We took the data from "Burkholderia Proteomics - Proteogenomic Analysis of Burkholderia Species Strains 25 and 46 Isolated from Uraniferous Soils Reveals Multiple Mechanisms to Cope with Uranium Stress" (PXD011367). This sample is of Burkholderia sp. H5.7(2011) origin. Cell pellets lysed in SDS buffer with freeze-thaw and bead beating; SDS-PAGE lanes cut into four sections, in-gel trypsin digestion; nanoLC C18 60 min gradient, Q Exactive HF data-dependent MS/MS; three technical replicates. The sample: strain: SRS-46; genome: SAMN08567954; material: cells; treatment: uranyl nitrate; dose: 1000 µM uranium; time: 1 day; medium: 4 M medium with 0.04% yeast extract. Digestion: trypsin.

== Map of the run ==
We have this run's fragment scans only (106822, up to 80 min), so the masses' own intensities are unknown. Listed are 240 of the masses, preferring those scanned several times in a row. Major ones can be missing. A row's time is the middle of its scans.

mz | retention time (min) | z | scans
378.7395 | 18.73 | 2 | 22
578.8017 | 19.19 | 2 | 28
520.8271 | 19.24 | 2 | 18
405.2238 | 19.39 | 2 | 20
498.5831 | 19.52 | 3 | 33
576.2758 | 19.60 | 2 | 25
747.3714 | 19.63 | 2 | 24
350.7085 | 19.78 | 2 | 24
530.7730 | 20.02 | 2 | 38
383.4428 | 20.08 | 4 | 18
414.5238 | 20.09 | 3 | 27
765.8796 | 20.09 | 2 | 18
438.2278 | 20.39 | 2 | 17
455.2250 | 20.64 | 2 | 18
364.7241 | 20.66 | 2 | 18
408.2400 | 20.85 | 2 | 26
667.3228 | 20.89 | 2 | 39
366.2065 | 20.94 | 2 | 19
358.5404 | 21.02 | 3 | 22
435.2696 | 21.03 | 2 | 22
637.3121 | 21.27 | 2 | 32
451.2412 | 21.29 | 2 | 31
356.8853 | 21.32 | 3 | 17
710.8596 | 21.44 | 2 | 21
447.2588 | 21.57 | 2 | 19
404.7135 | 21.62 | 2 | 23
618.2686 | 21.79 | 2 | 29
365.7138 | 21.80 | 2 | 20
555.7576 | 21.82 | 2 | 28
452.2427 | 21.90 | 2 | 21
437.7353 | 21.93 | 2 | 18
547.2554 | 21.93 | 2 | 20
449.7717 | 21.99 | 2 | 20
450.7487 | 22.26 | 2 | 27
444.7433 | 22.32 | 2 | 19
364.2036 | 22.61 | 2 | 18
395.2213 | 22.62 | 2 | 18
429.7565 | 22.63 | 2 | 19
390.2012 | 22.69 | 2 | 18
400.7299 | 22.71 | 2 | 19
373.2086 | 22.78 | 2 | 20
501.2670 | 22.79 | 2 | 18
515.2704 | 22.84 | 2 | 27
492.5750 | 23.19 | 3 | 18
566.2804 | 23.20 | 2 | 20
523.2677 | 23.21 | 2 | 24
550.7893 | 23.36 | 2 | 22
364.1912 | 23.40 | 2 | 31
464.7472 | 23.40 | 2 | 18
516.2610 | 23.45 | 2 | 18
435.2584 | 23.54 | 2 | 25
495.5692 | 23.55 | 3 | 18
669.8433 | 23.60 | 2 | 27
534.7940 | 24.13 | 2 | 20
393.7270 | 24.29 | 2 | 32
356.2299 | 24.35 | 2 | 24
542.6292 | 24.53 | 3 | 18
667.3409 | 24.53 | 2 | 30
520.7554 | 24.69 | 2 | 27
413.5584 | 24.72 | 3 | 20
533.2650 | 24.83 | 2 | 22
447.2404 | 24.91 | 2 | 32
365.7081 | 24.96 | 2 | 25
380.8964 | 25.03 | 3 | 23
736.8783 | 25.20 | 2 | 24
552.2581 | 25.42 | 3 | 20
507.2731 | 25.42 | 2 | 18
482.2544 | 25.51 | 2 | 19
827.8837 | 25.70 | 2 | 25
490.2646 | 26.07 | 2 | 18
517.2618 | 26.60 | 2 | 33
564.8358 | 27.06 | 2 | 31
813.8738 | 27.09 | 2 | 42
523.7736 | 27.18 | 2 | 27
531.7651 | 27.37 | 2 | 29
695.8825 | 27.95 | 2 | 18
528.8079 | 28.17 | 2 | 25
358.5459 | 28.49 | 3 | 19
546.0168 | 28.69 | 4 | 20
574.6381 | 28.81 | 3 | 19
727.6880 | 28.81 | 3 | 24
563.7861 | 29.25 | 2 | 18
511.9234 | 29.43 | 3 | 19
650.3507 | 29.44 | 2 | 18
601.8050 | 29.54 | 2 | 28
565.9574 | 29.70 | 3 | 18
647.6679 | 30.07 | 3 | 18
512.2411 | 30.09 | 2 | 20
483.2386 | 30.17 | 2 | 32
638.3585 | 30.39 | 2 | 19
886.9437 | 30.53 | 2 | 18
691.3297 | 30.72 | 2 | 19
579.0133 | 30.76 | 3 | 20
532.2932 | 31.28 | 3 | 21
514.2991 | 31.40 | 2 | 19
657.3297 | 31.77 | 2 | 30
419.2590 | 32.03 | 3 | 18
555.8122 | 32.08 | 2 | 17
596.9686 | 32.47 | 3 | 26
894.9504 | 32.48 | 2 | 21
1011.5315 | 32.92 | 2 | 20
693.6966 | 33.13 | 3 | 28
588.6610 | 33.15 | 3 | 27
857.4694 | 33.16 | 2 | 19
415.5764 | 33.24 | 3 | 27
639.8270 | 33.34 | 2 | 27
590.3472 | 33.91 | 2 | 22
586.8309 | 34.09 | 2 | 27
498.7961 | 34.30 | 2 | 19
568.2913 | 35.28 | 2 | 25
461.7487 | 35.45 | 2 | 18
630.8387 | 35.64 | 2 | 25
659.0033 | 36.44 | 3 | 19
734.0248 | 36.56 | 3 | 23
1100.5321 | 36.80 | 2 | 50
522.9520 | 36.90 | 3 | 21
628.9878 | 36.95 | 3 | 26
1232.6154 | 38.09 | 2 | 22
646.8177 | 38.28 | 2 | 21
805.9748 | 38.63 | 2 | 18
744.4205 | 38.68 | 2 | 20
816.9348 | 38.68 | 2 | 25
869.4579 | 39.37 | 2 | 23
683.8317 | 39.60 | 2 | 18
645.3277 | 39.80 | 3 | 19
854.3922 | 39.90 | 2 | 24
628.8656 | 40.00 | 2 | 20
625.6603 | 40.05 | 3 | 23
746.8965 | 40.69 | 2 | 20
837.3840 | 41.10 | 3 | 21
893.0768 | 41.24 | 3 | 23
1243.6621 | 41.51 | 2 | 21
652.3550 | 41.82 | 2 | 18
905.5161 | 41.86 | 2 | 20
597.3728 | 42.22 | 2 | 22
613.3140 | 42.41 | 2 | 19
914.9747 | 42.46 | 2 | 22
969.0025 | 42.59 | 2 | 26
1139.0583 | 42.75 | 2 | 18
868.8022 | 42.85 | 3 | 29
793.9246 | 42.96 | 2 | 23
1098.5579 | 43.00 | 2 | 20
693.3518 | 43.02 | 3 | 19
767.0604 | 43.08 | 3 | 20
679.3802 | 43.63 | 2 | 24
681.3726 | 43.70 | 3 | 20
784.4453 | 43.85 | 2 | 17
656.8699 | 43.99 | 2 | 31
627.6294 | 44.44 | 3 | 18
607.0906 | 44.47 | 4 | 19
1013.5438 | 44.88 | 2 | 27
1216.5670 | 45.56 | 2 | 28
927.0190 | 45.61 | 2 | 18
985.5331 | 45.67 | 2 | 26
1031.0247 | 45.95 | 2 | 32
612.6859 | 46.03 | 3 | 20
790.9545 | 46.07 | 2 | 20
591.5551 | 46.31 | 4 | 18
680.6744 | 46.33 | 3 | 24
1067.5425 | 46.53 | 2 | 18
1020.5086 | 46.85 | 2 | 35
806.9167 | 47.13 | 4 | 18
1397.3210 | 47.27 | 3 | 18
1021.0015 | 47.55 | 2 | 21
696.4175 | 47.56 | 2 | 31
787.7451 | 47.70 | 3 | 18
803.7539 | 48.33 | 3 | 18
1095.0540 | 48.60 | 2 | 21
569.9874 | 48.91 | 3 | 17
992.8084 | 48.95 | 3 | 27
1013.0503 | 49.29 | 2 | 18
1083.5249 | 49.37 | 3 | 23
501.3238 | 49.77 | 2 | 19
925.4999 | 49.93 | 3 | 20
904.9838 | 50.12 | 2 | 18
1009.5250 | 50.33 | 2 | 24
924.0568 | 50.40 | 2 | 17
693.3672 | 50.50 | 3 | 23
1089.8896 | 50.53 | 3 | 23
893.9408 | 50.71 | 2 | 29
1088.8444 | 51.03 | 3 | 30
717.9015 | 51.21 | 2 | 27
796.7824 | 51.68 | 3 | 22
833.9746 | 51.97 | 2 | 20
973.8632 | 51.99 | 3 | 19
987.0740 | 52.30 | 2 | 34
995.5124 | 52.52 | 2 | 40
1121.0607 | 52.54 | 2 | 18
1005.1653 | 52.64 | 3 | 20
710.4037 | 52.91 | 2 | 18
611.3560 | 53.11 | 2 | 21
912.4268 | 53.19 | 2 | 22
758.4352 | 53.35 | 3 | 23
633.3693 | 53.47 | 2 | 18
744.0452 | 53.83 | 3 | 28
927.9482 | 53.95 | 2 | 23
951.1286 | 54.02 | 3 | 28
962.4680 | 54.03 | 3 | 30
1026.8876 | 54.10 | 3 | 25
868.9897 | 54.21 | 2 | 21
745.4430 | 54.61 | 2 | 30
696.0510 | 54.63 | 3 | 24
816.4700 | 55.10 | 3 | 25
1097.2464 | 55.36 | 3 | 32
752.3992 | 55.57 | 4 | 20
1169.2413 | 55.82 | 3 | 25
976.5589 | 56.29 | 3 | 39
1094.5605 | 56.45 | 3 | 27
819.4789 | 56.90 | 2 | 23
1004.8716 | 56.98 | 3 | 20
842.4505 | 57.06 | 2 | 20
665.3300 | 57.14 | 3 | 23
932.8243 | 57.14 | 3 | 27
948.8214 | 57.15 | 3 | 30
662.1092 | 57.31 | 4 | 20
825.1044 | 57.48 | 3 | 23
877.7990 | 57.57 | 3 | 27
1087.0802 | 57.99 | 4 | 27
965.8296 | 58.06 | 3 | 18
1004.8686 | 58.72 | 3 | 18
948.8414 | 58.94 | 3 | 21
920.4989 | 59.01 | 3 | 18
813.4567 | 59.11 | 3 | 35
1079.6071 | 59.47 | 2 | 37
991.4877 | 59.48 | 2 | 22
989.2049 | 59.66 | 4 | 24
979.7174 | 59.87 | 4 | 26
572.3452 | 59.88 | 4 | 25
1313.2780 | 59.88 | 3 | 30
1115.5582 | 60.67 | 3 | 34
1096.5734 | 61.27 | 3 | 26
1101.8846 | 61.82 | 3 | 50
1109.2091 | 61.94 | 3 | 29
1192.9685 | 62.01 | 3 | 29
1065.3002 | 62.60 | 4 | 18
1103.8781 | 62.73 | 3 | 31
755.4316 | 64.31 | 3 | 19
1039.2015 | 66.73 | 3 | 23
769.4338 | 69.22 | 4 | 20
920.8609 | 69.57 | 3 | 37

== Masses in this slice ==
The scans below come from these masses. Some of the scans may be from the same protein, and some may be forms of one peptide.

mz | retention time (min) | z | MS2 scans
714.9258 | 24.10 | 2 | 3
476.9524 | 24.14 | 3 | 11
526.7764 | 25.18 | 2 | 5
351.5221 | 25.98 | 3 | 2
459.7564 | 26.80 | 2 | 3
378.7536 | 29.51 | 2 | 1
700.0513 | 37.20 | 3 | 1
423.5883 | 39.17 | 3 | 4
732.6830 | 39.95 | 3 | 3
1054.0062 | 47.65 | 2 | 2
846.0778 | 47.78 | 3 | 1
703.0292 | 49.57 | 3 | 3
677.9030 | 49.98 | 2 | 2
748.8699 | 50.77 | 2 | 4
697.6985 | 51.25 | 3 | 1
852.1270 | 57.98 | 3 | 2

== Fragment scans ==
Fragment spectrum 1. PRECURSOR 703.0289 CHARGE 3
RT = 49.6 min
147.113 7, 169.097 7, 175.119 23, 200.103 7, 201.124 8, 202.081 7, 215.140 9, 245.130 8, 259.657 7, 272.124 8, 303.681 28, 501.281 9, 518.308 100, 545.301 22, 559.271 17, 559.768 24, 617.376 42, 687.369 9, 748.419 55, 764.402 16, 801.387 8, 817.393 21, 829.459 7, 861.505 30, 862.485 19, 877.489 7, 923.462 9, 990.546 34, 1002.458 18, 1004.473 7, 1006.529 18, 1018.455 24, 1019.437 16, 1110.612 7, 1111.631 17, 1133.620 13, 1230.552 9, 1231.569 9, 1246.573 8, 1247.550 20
Best match: VRDEM[+15.9949]GLSNVEIMVPFVR
Probability correct: 90%
Peaks accounted for:
| m/z | ion |
|---|---|
| 175.119 | y1 |
| 201.124 | internal LS |
| 202.081 | internal SN |
| 245.130 | internal IM |
| 259.657 | y4²⁺ |
| 501.281 | y4-NH3 |
| 518.308 | y4 |
| 545.301 | y9²⁺ |
| 559.271 | b10²⁺ |
| 559.768 | b10²⁺ 13C |
| 617.376 | y5 |
| 748.419 | y6 |
| 817.393 | b7 |
| 861.505 | y7 |
| 990.546 | y8 |
| 1018.455 | b9 |
| 1246.573 | b11 |

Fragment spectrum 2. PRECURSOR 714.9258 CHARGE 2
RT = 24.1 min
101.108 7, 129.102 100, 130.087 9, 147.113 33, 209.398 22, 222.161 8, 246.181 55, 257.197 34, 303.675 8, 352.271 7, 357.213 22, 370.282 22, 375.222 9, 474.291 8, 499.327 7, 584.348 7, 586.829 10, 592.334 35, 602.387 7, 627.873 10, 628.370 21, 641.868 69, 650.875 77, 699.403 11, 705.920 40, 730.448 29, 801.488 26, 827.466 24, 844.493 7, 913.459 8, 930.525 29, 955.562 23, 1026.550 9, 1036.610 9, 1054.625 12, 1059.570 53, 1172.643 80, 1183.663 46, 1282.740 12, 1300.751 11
Best match: KKLPPGANPEHLK
Probability correct: 90%
Peaks accounted for:
| m/z | ion |
|---|---|
| 101.108 | a1 |
| 129.102 | y1-H2O |
| 130.087 | y1-NH3 |
| 147.113 | y1 |
| 257.197 | b2 |
| 352.271 | b3-H2O |
| 370.282 | b3 |
| 586.829 | y11²⁺ |
| 641.868 | b12²⁺ |
| 650.875 | y12²⁺ |
| 705.920 | precursor-H2O²⁺ |
| 1059.570 | y10 |
| 1172.643 | y11 |
| 1282.740 | b12 |
| 1300.751 | y12 |

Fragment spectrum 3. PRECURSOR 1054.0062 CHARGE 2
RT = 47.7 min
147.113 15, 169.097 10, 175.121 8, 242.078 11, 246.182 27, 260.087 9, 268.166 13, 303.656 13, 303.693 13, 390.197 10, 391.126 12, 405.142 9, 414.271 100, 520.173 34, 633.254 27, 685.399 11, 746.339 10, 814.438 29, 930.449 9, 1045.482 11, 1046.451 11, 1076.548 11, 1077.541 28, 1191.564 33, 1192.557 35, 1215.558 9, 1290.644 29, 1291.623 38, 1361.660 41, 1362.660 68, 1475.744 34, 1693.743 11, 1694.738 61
Best match: DSGMELLAVDFDERDPAVK
Probability correct: 99%
Peaks accounted for:
| m/z | ion |
|---|---|
| 147.113 | y1 |
| 169.097 | internal PA |
| 242.078 | b3-H2O |
| 246.182 | y2 |
| 260.087 | b3 |
| 268.166 | internal PAV |
| 391.126 | b4 |
| 405.142 | internal SGME |
| 414.271 | y4 |
| 520.173 | b5 |
| 633.254 | b6 |
| 685.399 | y6 |
| 746.339 | b7 |
| 814.438 | y7 |
| 1045.482 | precursor-NH3²⁺ |
| 1076.548 | y9 |
| 1191.564 | y10 |
| 1192.557 | y10 13C |
| 1290.644 | y11 |
| 1361.660 | y12 |
| 1362.660 | y12 13C |
| 1693.743 | b15 |

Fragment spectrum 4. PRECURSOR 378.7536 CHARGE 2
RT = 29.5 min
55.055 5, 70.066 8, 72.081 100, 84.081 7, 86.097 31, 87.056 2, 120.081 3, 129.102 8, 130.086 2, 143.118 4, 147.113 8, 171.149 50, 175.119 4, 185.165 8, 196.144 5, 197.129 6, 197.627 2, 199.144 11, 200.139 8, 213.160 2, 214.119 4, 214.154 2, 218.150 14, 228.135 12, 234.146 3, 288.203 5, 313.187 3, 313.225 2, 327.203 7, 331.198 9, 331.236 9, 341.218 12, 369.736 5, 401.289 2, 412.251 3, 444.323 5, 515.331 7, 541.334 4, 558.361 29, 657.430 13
Best match: VVNLLAK
Probability correct: 95%
Peaks accounted for:
| m/z | ion |
|---|---|
| 72.081 | immonium V |
| 84.081 | immonium K-NH3 |
| 86.097 | immonium L/I |
| 87.056 | immonium N |
| 129.102 | y1-H2O |
| 130.086 | y1-NH3 |
| 147.113 | y1 |
| 171.149 | a2 |
| 199.144 | b2 |
| 200.139 | y2-H2O |
| 214.119 | internal VN |
| 218.150 | y2 |
| 228.135 | internal NL |
| 313.187 | b3 |
| 313.225 | y3-H2O |
| 327.203 | internal VNL |
| 331.236 | y3 |
| 341.218 | internal NLL |
| 444.323 | y4 |
| 541.334 | y5-NH3 |
| 558.361 | y5 |
| 657.430 | y6 |

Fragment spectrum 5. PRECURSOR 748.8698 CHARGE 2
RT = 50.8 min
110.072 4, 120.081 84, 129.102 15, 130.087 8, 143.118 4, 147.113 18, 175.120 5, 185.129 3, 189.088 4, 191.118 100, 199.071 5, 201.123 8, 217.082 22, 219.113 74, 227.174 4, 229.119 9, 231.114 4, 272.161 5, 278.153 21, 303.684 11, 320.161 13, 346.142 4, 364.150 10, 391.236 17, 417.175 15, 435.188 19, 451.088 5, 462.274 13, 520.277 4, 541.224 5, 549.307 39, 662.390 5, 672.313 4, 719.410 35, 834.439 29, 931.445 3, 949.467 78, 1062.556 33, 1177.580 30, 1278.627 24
Best match: AFTDIDDGISALMK
Probability correct: 99%
Peaks accounted for:
| m/z | ion |
|---|---|
| 120.081 | immonium F |
| 129.102 | y1-H2O |
| 130.087 | y1-NH3 |
| 147.113 | y1 |
| 185.129 | internal AL |
| 189.088 | internal TD-CO |
| 191.118 | a2 |
| 199.071 | internal TD-H2O |
| 201.123 | internal IS |
| 217.082 | internal TD |
| 219.113 | b2 |
| 229.119 | internal DI |
| 272.161 | internal ISA |
| 278.153 | y2 |
| 320.161 | b3 |
| 346.142 | internal FTD-H2O |
| 364.150 | internal FTD |
| 391.236 | y3 |
| 417.175 | b4-H2O |
| 435.188 | b4 |
| 462.274 | y4 |
| 549.307 | y5 |
| 662.390 | y6 |
| 719.410 | y7 |
| 834.439 | y8 |
| 949.467 | y9 |
| 1062.556 | y10 |
| 1177.580 | y11 |
| 1278.627 | y12 |

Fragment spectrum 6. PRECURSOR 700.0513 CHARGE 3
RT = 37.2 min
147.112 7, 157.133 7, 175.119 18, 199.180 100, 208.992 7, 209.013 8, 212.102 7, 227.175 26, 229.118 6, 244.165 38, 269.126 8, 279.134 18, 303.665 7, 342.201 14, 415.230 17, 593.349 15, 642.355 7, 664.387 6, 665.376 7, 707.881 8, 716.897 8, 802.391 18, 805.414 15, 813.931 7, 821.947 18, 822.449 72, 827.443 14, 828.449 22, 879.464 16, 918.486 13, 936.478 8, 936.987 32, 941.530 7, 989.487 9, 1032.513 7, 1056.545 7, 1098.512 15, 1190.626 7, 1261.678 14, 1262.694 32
Best match: IIENPNGVASGKIYNIGNPK
Probability correct: 90%
Peaks accounted for:
| m/z | ion |
|---|---|
| 147.112 | y1 |
| 199.180 | a2 |
| 227.175 | b2 |
| 244.165 | y2 |
| 269.126 | internal PNG |
| 415.230 | y4 |
| 642.355 | y6 |
| 805.414 | y7 |
| 918.486 | y8 |
| 936.478 | y18²⁺ |
| 1261.678 | y12 |

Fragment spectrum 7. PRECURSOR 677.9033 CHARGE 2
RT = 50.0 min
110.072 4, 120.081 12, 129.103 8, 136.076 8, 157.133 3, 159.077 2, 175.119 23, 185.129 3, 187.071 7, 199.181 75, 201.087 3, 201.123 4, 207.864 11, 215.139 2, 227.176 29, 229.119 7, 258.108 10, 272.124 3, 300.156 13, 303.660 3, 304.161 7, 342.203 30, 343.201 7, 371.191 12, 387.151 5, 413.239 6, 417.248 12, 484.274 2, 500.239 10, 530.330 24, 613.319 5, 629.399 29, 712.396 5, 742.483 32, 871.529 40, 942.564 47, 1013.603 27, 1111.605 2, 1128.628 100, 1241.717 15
Best match: ILDAAELVLLER
Probability correct: 99%
Peaks accounted for:
| m/z | ion |
|---|---|
| 159.077 | internal DA-CO |
| 175.119 | y1 |
| 187.071 | internal DA |
| 199.181 | a2 |
| 201.087 | internal AE |
| 201.123 | internal LD-CO |
| 227.176 | b2 |
| 229.119 | internal LD |
| 258.108 | internal DAA |
| 272.124 | internal AAE |
| 300.156 | internal LDA |
| 304.161 | y2 |
| 342.203 | b3 |
| 371.191 | internal LDAA |
| 387.151 | internal DAAE |
| 413.239 | b4 |
| 417.248 | y3 |
| 484.274 | b5 |
| 530.330 | y4 |
| 613.319 | b6 |
| 629.399 | y5 |
| 742.483 | y6 |
| 871.529 | y7 |
| 942.564 | y8 |
| 1013.603 | y9 |
| 1111.605 | y10-NH3 |
| 1128.628 | y10 |
| 1241.717 | y11 |

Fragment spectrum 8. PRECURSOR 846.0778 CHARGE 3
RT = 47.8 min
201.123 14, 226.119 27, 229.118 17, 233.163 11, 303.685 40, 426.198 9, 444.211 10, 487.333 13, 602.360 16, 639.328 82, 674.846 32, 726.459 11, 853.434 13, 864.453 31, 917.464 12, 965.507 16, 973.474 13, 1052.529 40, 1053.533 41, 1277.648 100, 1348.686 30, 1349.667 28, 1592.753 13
Best match: IDNTMQELGWAPQSTFDDALRK
Probability correct: 90%
Peaks accounted for:
| m/z | ion |
|---|---|
| 201.123 | a2 |
| 226.119 | internal PQ |
| 229.118 | b2 |
| 426.198 | b4-H2O |
| 444.211 | b4 |
| 487.333 | y4 |
| 602.360 | y5 |
| 639.328 | y11²⁺ |
| 674.846 | y12²⁺ |
| 864.453 | y7 |
| 917.464 | y16²⁺ |
| 965.507 | y8 |
| 1052.529 | y9 |
| 1053.533 | y9 13C |
| 1277.648 | y11 |
| 1348.686 | y12 |

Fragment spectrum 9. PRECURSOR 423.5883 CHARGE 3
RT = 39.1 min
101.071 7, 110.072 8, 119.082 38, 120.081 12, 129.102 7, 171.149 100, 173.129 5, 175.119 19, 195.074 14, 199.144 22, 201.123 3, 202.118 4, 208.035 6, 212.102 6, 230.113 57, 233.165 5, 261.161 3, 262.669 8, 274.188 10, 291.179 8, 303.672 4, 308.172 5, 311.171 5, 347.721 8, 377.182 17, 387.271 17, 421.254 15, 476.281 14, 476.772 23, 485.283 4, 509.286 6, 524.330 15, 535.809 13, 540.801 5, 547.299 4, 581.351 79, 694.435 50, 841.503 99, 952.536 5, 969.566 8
Best match: VVTQFLGHIVR
Probability correct: 99%
Peaks accounted for:
| m/z | ion |
|---|---|
| 101.071 | immonium Q |
| 110.072 | immonium H |
| 120.081 | immonium F |
| 171.149 | a2 |
| 173.129 | internal VT-CO |
| 175.119 | y1 |
| 199.144 | b2 |
| 201.123 | internal VT |
| 202.118 | internal TQ-CO |
| 212.102 | internal TQ-H2O |
| 230.113 | internal TQ |
| 233.165 | internal FL-CO |
| 261.161 | internal FL |
| 262.669 | y4²⁺ |
| 274.188 | y2 |
| 291.179 | y5²⁺ |
| 308.172 | internal LGH |
| 347.721 | y6²⁺ |
| 377.182 | internal TQF |
| 387.271 | y3 |
| 421.254 | y7²⁺ |
| 476.772 | y8-NH3²⁺ |
| 485.283 | y8²⁺ |
| 524.330 | y4 |
| 535.809 | y9²⁺ |
| 581.351 | y5 |
| 694.435 | y6 |
| 841.503 | y7 |
| 952.536 | y8-NH3 |
| 969.566 | y8 |

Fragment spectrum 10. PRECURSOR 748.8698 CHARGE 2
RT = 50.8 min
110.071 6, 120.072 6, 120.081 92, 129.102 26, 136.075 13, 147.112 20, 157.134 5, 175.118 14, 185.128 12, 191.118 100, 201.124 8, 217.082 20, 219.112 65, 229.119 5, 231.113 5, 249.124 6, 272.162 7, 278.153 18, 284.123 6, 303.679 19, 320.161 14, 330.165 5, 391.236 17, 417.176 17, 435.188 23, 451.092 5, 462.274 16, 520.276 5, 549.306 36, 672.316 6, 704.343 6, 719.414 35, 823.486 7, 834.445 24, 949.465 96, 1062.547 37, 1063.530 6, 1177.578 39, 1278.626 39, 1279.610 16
Same precursor as scan 5 and at about the same time. Shared peaks include that scan's y4, y5, y7, y8, y9, y10, y11 and y12.
Best match: AFTDIDDGISALMK
Probability correct: 99%
Peaks accounted for:
| m/z | ion |
|---|---|
| 120.081 | immonium F |
| 129.102 | y1-H2O |
| 147.112 | y1 |
| 157.134 | internal AL-CO |
| 185.128 | internal AL |
| 191.118 | a2 |
| 201.124 | internal IS |
| 217.082 | internal TD |
| 219.112 | b2 |
| 229.119 | internal DI |
| 231.113 | internal FT-H2O |
| 249.124 | internal FT |
| 272.162 | internal ISA |
| 278.153 | y2 |
| 320.161 | b3 |
| 330.165 | internal TDI |
| 391.236 | y3 |
| 417.176 | b4-H2O |
| 435.188 | b4 |
| 462.274 | y4 |
| 549.306 | y5 |
| 704.343 | y13-H2O²⁺ |
| 719.414 | y7 |
| 834.445 | y8 |
| 949.465 | y9 |
| 1062.547 | y10 |
| 1177.578 | y11 |
| 1278.626 | y12 |

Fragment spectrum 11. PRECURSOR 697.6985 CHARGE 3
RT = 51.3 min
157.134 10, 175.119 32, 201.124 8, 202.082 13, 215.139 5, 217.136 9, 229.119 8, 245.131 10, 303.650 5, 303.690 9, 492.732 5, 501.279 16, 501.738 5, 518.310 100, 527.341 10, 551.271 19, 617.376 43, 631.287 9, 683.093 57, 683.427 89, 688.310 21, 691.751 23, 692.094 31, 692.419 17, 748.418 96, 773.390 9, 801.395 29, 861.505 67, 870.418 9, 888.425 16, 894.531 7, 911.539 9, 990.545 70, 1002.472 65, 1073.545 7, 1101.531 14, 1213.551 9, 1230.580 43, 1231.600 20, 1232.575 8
Relative to scan 1, the neutral mass is about 15.99 Da lighter. Recurring here: that scan's y1, y4, y5, y6, y7 and y8. Shifted by that mass, divided by the ion's charge: scan 1's b7 to 801.395, b9 to 1002.472, b10²⁺ to 551.271, b11 to 1230.580.
Best match: VRDEMGLSNVEIMVPFVR
Probability correct: 99%
Peaks accounted for:
| m/z | ion |
|---|---|
| 175.119 | y1 |
| 201.124 | internal LS |
| 202.082 | internal SN |
| 217.136 | internal IM-CO |
| 229.119 | internal VE |
| 245.131 | internal IM |
| 492.732 | b9-H2O²⁺ |
| 501.279 | y4-NH3 |
| 501.738 | b9²⁺ |
| 518.310 | y4 |
| 551.271 | b10²⁺ |
| 617.376 | y5 |
| 631.287 | b5 |
| 688.310 | b6 |
| 748.418 | y6 |
| 801.395 | b7 |
| 861.505 | y7 |
| 870.418 | b8-H2O |
| 888.425 | b8 |
| 990.545 | y8 |
| 1002.472 | b9 |
| 1073.545 | a10 |
| 1101.531 | b10 |
| 1213.551 | b11-NH3 |
| 1230.580 | b11 |

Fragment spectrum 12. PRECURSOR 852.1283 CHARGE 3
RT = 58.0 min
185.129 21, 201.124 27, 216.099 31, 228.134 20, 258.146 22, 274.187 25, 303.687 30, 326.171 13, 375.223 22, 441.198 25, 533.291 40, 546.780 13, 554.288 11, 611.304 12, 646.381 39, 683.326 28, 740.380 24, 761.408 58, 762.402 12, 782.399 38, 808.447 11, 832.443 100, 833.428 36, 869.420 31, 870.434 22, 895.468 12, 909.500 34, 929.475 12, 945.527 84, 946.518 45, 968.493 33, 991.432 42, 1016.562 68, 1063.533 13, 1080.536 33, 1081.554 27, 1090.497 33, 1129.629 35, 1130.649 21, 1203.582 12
Best match: VSPIDDIEVINTELALADLGTVEK
Probability correct: 90%
Peaks accounted for:
| m/z | ion |
|---|---|
| 185.129 | internal LA |
| 201.124 | internal TV |
| 216.099 | internal NT |
| 228.134 | internal IN |
| 258.146 | y2-H2O |
| 326.171 | internal PID |
| 375.223 | y3 |
| 441.198 | internal PIDD |
| 533.291 | y5 |
| 646.381 | y6 |
| 683.326 | internal PIDDIE |
| 740.380 | b7 |
| 761.408 | y7 |
| 832.443 | y8 |
| 869.420 | b8 |
| 945.527 | y9 |
| 968.493 | b9 |
| 1016.562 | y10 |
| 1129.629 | y11 |
Likely also present: MTREDWTAVIDTNLTSLFNVTK (3+), giving y8 909.500, b8 991.432, b9 1090.497, b10 1203.582

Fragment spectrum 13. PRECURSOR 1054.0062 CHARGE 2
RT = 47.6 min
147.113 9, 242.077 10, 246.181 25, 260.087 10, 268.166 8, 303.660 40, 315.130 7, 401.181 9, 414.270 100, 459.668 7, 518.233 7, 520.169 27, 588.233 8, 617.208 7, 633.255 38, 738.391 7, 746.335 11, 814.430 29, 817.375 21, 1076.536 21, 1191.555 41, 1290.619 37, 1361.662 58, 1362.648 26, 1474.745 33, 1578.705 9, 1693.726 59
Same precursor as scan 3 and at about the same time. Shared peaks include that scan's y1, y2, y4, y7, y9, y10, y11 and y12.
Best match: DSGMELLAVDFDERDPAVK
Probability correct: 99%
Peaks accounted for:
| m/z | ion |
|---|---|
| 147.113 | y1 |
| 242.077 | b3-H2O |
| 246.181 | y2 |
| 260.087 | b3 |
| 268.166 | internal PAV |
| 414.270 | y4 |
| 520.169 | b5 |
| 633.255 | b6 |
| 746.335 | b7 |
| 814.430 | y7 |
| 817.375 | b8 |
| 1076.536 | y9 |
| 1191.555 | y10 |
| 1290.619 | y11 |
| 1361.662 | y12 |
| 1474.745 | y13 |
| 1578.705 | b14 |
| 1693.726 | b15 |

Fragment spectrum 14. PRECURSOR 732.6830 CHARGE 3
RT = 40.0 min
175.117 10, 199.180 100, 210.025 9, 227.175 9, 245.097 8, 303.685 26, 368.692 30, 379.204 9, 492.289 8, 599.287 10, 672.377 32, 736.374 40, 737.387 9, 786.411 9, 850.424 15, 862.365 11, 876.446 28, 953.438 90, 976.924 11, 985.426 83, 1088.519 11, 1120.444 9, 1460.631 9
Best match: LIGGSRYEPDEENPM[+15.9949]LGFR
Probability correct: 90%
Peaks accounted for:
| m/z | ion |
|---|---|
| 175.117 | y1 |
| 199.180 | a2 |
| 227.175 | b2 |
| 368.692 | y6²⁺ |
| 379.204 | y3 |
| 492.289 | y4 |
| 672.377 | y6-CH4SO |
| 736.374 | y6 |
| 850.424 | y7 |
| 876.446 | b8 |
| 976.924 | y17-NH3²⁺ |
| 985.426 | y17²⁺ |
| 1088.519 | b10 |
| 1460.631 | b13 |

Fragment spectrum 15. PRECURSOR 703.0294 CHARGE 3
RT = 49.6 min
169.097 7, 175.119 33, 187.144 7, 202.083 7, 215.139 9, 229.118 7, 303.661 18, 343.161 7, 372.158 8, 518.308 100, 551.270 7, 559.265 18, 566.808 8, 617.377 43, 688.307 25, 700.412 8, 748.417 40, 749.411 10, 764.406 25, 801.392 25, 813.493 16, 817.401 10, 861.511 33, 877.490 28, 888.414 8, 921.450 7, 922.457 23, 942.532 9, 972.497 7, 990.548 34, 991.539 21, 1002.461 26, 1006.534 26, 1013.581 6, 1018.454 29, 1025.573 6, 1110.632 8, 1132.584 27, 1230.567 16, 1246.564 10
The same precursor as scan 1 and at about the same time. A modification may sit on another residue here, which would move the fragments between the two sites. The peaks in common include scan 1's y1, y4 and y5.
Best match: VRDEMGLSNVEIM[+15.9949]VPFVR
Probability correct: 99%
Peaks accounted for:
| m/z | ion |
|---|---|
| 175.119 | y1 |
| 202.083 | internal SN |
| 229.118 | internal VE |
| 343.161 | internal NVE |
| 518.308 | y4 |
| 551.270 | b10²⁺ |
| 617.377 | y5 |
| 688.307 | b6 |
| 700.412 | y6-CH4SO |
| 764.406 | y6 |
| 801.392 | b7 |
| 813.493 | y7-CH4SO |
| 877.490 | y7 |
| 888.414 | b8 |
| 942.532 | y8-CH4SO |
| 1002.461 | b9 |
| 1006.534 | y8 |
| 1230.567 | b11 |

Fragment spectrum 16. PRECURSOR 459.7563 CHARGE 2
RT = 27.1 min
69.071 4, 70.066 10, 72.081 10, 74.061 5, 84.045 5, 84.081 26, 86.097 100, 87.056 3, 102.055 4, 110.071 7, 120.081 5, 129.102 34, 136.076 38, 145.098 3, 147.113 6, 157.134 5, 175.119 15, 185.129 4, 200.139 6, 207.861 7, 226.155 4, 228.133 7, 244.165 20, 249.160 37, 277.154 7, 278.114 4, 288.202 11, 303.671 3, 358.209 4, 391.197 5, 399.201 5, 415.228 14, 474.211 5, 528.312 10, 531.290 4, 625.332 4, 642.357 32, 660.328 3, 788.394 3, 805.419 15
Compared with scan 6, the neutral mass is about 1179.63 Da lighter. Shared peaks include scan 6's y1, y2, y4, y6 and y7.
Best match: IYNIGNPK
Probability correct: 99%
Peaks accounted for:
| m/z | ion |
|---|---|
| 70.066 | immonium P |
| 84.081 | immonium K-NH3 |
| 86.097 | immonium L/I |
| 87.056 | immonium N |
| 129.102 | y1-H2O |
| 136.076 | immonium Y |
| 147.113 | y1 |
| 200.139 | internal NI-CO |
| 226.155 | y2-H2O |
| 228.133 | internal NI |
| 244.165 | y2 |
| 249.160 | a2 |
| 277.154 | b2 |
| 278.114 | internal YN |
| 358.209 | y3 |
| 391.197 | b3 |
| 399.201 | internal NIGN |
| 415.228 | y4 |
| 528.312 | y5 |
| 625.332 | y6-NH3 |
| 642.357 | y6 |
| 788.394 | y7-NH3 |
| 805.419 | y7 |

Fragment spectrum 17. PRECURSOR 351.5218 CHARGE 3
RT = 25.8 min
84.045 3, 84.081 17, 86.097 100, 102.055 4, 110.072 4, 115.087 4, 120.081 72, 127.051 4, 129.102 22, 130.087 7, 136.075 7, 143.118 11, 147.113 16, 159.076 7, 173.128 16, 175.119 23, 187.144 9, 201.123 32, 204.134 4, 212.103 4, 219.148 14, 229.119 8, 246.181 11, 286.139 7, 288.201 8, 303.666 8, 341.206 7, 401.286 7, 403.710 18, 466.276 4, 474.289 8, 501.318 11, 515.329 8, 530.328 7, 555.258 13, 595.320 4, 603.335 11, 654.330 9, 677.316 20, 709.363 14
Best match: LGDLVNHER
Probability correct: 95%
Peaks accounted for:
| m/z | ion |
|---|---|
| 84.045 | immonium E-H2O |
| 86.097 | immonium L/I |
| 102.055 | immonium E |
| 110.072 | immonium H |
| 143.118 | a2 |
| 175.119 | y1 |
| 286.139 | b3 |
| 555.258 | y4 |
| 595.320 | b6-NH3 |
| 654.330 | y5 |

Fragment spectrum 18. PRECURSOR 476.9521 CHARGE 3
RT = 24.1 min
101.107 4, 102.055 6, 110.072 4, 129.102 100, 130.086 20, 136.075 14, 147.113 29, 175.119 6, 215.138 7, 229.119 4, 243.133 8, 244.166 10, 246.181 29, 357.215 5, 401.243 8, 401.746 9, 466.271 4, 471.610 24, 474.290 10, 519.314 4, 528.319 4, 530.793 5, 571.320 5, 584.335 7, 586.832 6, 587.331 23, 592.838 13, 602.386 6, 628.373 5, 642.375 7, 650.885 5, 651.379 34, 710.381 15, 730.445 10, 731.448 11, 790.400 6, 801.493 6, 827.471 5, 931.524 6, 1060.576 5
Same neutral mass as scan 2, in a different charge state and at about the same time. The peaks in common include that scan's y1, y11²⁺ and y12²⁺.
Best match: KKLPPGANPEHLK
Probability correct: 90%
Peaks accounted for:
| m/z | ion |
|---|---|
| 101.107 | a1 |
| 102.055 | immonium E |
| 110.072 | immonium H |
| 129.102 | b2²⁺ |
| 130.086 | y1-NH3 |
| 147.113 | y1 |
| 586.832 | y11²⁺ |
| 650.885 | y12²⁺ |

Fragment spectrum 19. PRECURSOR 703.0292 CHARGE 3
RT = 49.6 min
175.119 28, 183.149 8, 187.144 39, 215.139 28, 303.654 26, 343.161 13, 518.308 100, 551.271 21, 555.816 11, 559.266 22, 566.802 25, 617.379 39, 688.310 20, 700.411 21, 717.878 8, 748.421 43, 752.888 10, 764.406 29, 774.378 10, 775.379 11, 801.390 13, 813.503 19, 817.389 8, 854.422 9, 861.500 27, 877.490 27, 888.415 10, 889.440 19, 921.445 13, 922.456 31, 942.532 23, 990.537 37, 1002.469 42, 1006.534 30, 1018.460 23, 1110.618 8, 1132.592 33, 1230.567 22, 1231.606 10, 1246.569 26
The same precursor as scan 15 and at about the same time. Recurring here: scan 15's b10²⁺, b11, y1, y4, y5, y6, y7 and y8.
Best match: VRDEMGLSNVEIM[+15.9949]VPFVR
Probability correct: 85%
Not ruled out: VRDEM[+15.9949]GLSNVEIMVPFVR, 10%
Localization is not certain.
Peaks accounted for under the best match:
| m/z | ion |
|---|---|
| 175.119 | y1 |
| 343.161 | internal NVE |
| 518.308 | y4 |
| 551.271 | b10²⁺ |
| 617.379 | y5 |
| 688.310 | b6 |
| 700.411 | y6-CH4SO |
| 764.406 | y6 |
| 801.390 | b7 |
| 877.490 | y7 |
| 888.415 | b8 |
| 1002.469 | b9 |
| 1006.534 | y8 |
| 1230.567 | b11 |

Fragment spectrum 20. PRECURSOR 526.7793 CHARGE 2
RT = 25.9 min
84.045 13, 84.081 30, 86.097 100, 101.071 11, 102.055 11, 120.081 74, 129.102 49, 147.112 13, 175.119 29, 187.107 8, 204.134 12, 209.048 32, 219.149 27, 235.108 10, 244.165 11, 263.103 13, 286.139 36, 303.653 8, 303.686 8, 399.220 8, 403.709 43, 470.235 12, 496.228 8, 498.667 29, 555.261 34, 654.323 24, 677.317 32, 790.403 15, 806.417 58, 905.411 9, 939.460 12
The same neutral mass as scan 17, in a different charge state and at about the same time. The peaks in common include scan 17's b3, y1, y4 and y5.
Best match: LGDLVNHER
Probability correct: 99%
Peaks accounted for:
| m/z | ion |
|---|---|
| 84.045 | immonium E-H2O |
| 86.097 | immonium L/I |
| 102.055 | immonium E |
| 175.119 | y1 |
| 286.139 | b3 |
| 399.220 | b4 |
| 470.235 | y8²⁺ |
| 555.261 | y4 |
| 654.323 | y5 |
| 939.460 | y8 |

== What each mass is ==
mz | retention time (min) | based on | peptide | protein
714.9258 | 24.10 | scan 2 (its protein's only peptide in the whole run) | KKLPPGANPEHLK | Ankyrin repeats (3 copies) (A0AAE8NBB8) (rests on one peptide)
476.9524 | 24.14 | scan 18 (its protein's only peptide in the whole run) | KKLPPGANPEHLK | Ankyrin repeats (3 copies) (A0AAE8NBB8) (rests on one peptide)
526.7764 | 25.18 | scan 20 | LGDLVNHER | NAD-dependent epimerase/dehydratase domain-containing protein (A0A106Q6R9)
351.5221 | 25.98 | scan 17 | LGDLVNHER | NAD-dependent epimerase/dehydratase domain-containing protein (A0A106Q6R9)
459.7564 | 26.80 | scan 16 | IYNIGNPK | NAD-dependent epimerase/dehydratase domain-containing protein (A0A106Q6R9)
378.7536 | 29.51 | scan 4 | VVNLLAK | Phosphoenolpyruvate synthase (A0A107JFY2)
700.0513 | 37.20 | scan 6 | IIENPNGVASGKIYNIGNPK | NAD-dependent epimerase/dehydratase domain-containing protein (A0A106Q6R9)
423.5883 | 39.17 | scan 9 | VVTQFLGHIVR | NAD-dependent epimerase/dehydratase domain-containing protein (A0A106Q6R9)
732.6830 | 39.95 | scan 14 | LIGGSRYEPDEENPM[+15.9949]LGFR | Phosphoenolpyruvate synthase (A0A107JFY2)
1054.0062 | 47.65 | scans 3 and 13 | DSGMELLAVDFDERDPAVK | Phosphoenolpyruvate synthase (A0A107JFY2)
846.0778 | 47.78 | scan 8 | IDNTMQELGWAPQSTFDDALRK | NAD-dependent epimerase/dehydratase domain-containing protein (A0A106Q6R9)
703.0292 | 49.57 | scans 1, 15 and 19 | VRDEMGLSNVEIM[+15.9949]VPFVR | Phosphoenolpyruvate synthase (A0A107JFY2)
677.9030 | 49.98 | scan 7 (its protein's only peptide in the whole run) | ILDAAELVLLER | Transcriptional regulator domain protein (A0AA89CDE6) (rests on one peptide)
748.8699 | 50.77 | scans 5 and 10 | AFTDIDDGISALMK | NAD-dependent epimerase/dehydratase domain-containing protein (A0A106Q6R9)
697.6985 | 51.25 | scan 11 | VRDEMGLSNVEIMVPFVR | Phosphoenolpyruvate synthase (A0A107JFY2)
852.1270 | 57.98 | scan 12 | VSPIDDIEVINTELALADLGTVEK | ychF

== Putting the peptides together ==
- Scans 1, 3, 4, 11, 13, 14, 15 and 19: 4 peptides of Phosphoenolpyruvate synthase (WM16_15400, A0A107JFY2, Burkholderia ubonensis). These scans cover residues 596-614, 638-655, 663-669 and 721-739 of its 799 residues.
- Scans 5, 6, 8, 9, 10, 16, 17 and 20: 6 peptides of NAD-dependent epimerase/dehydratase domain-containing protein (WL29_29090, A0A106Q6R9, Burkholderia ubonensis). These scans cover residues 41-49, 198-208, 223-256 and 310-331 of its 351 residues.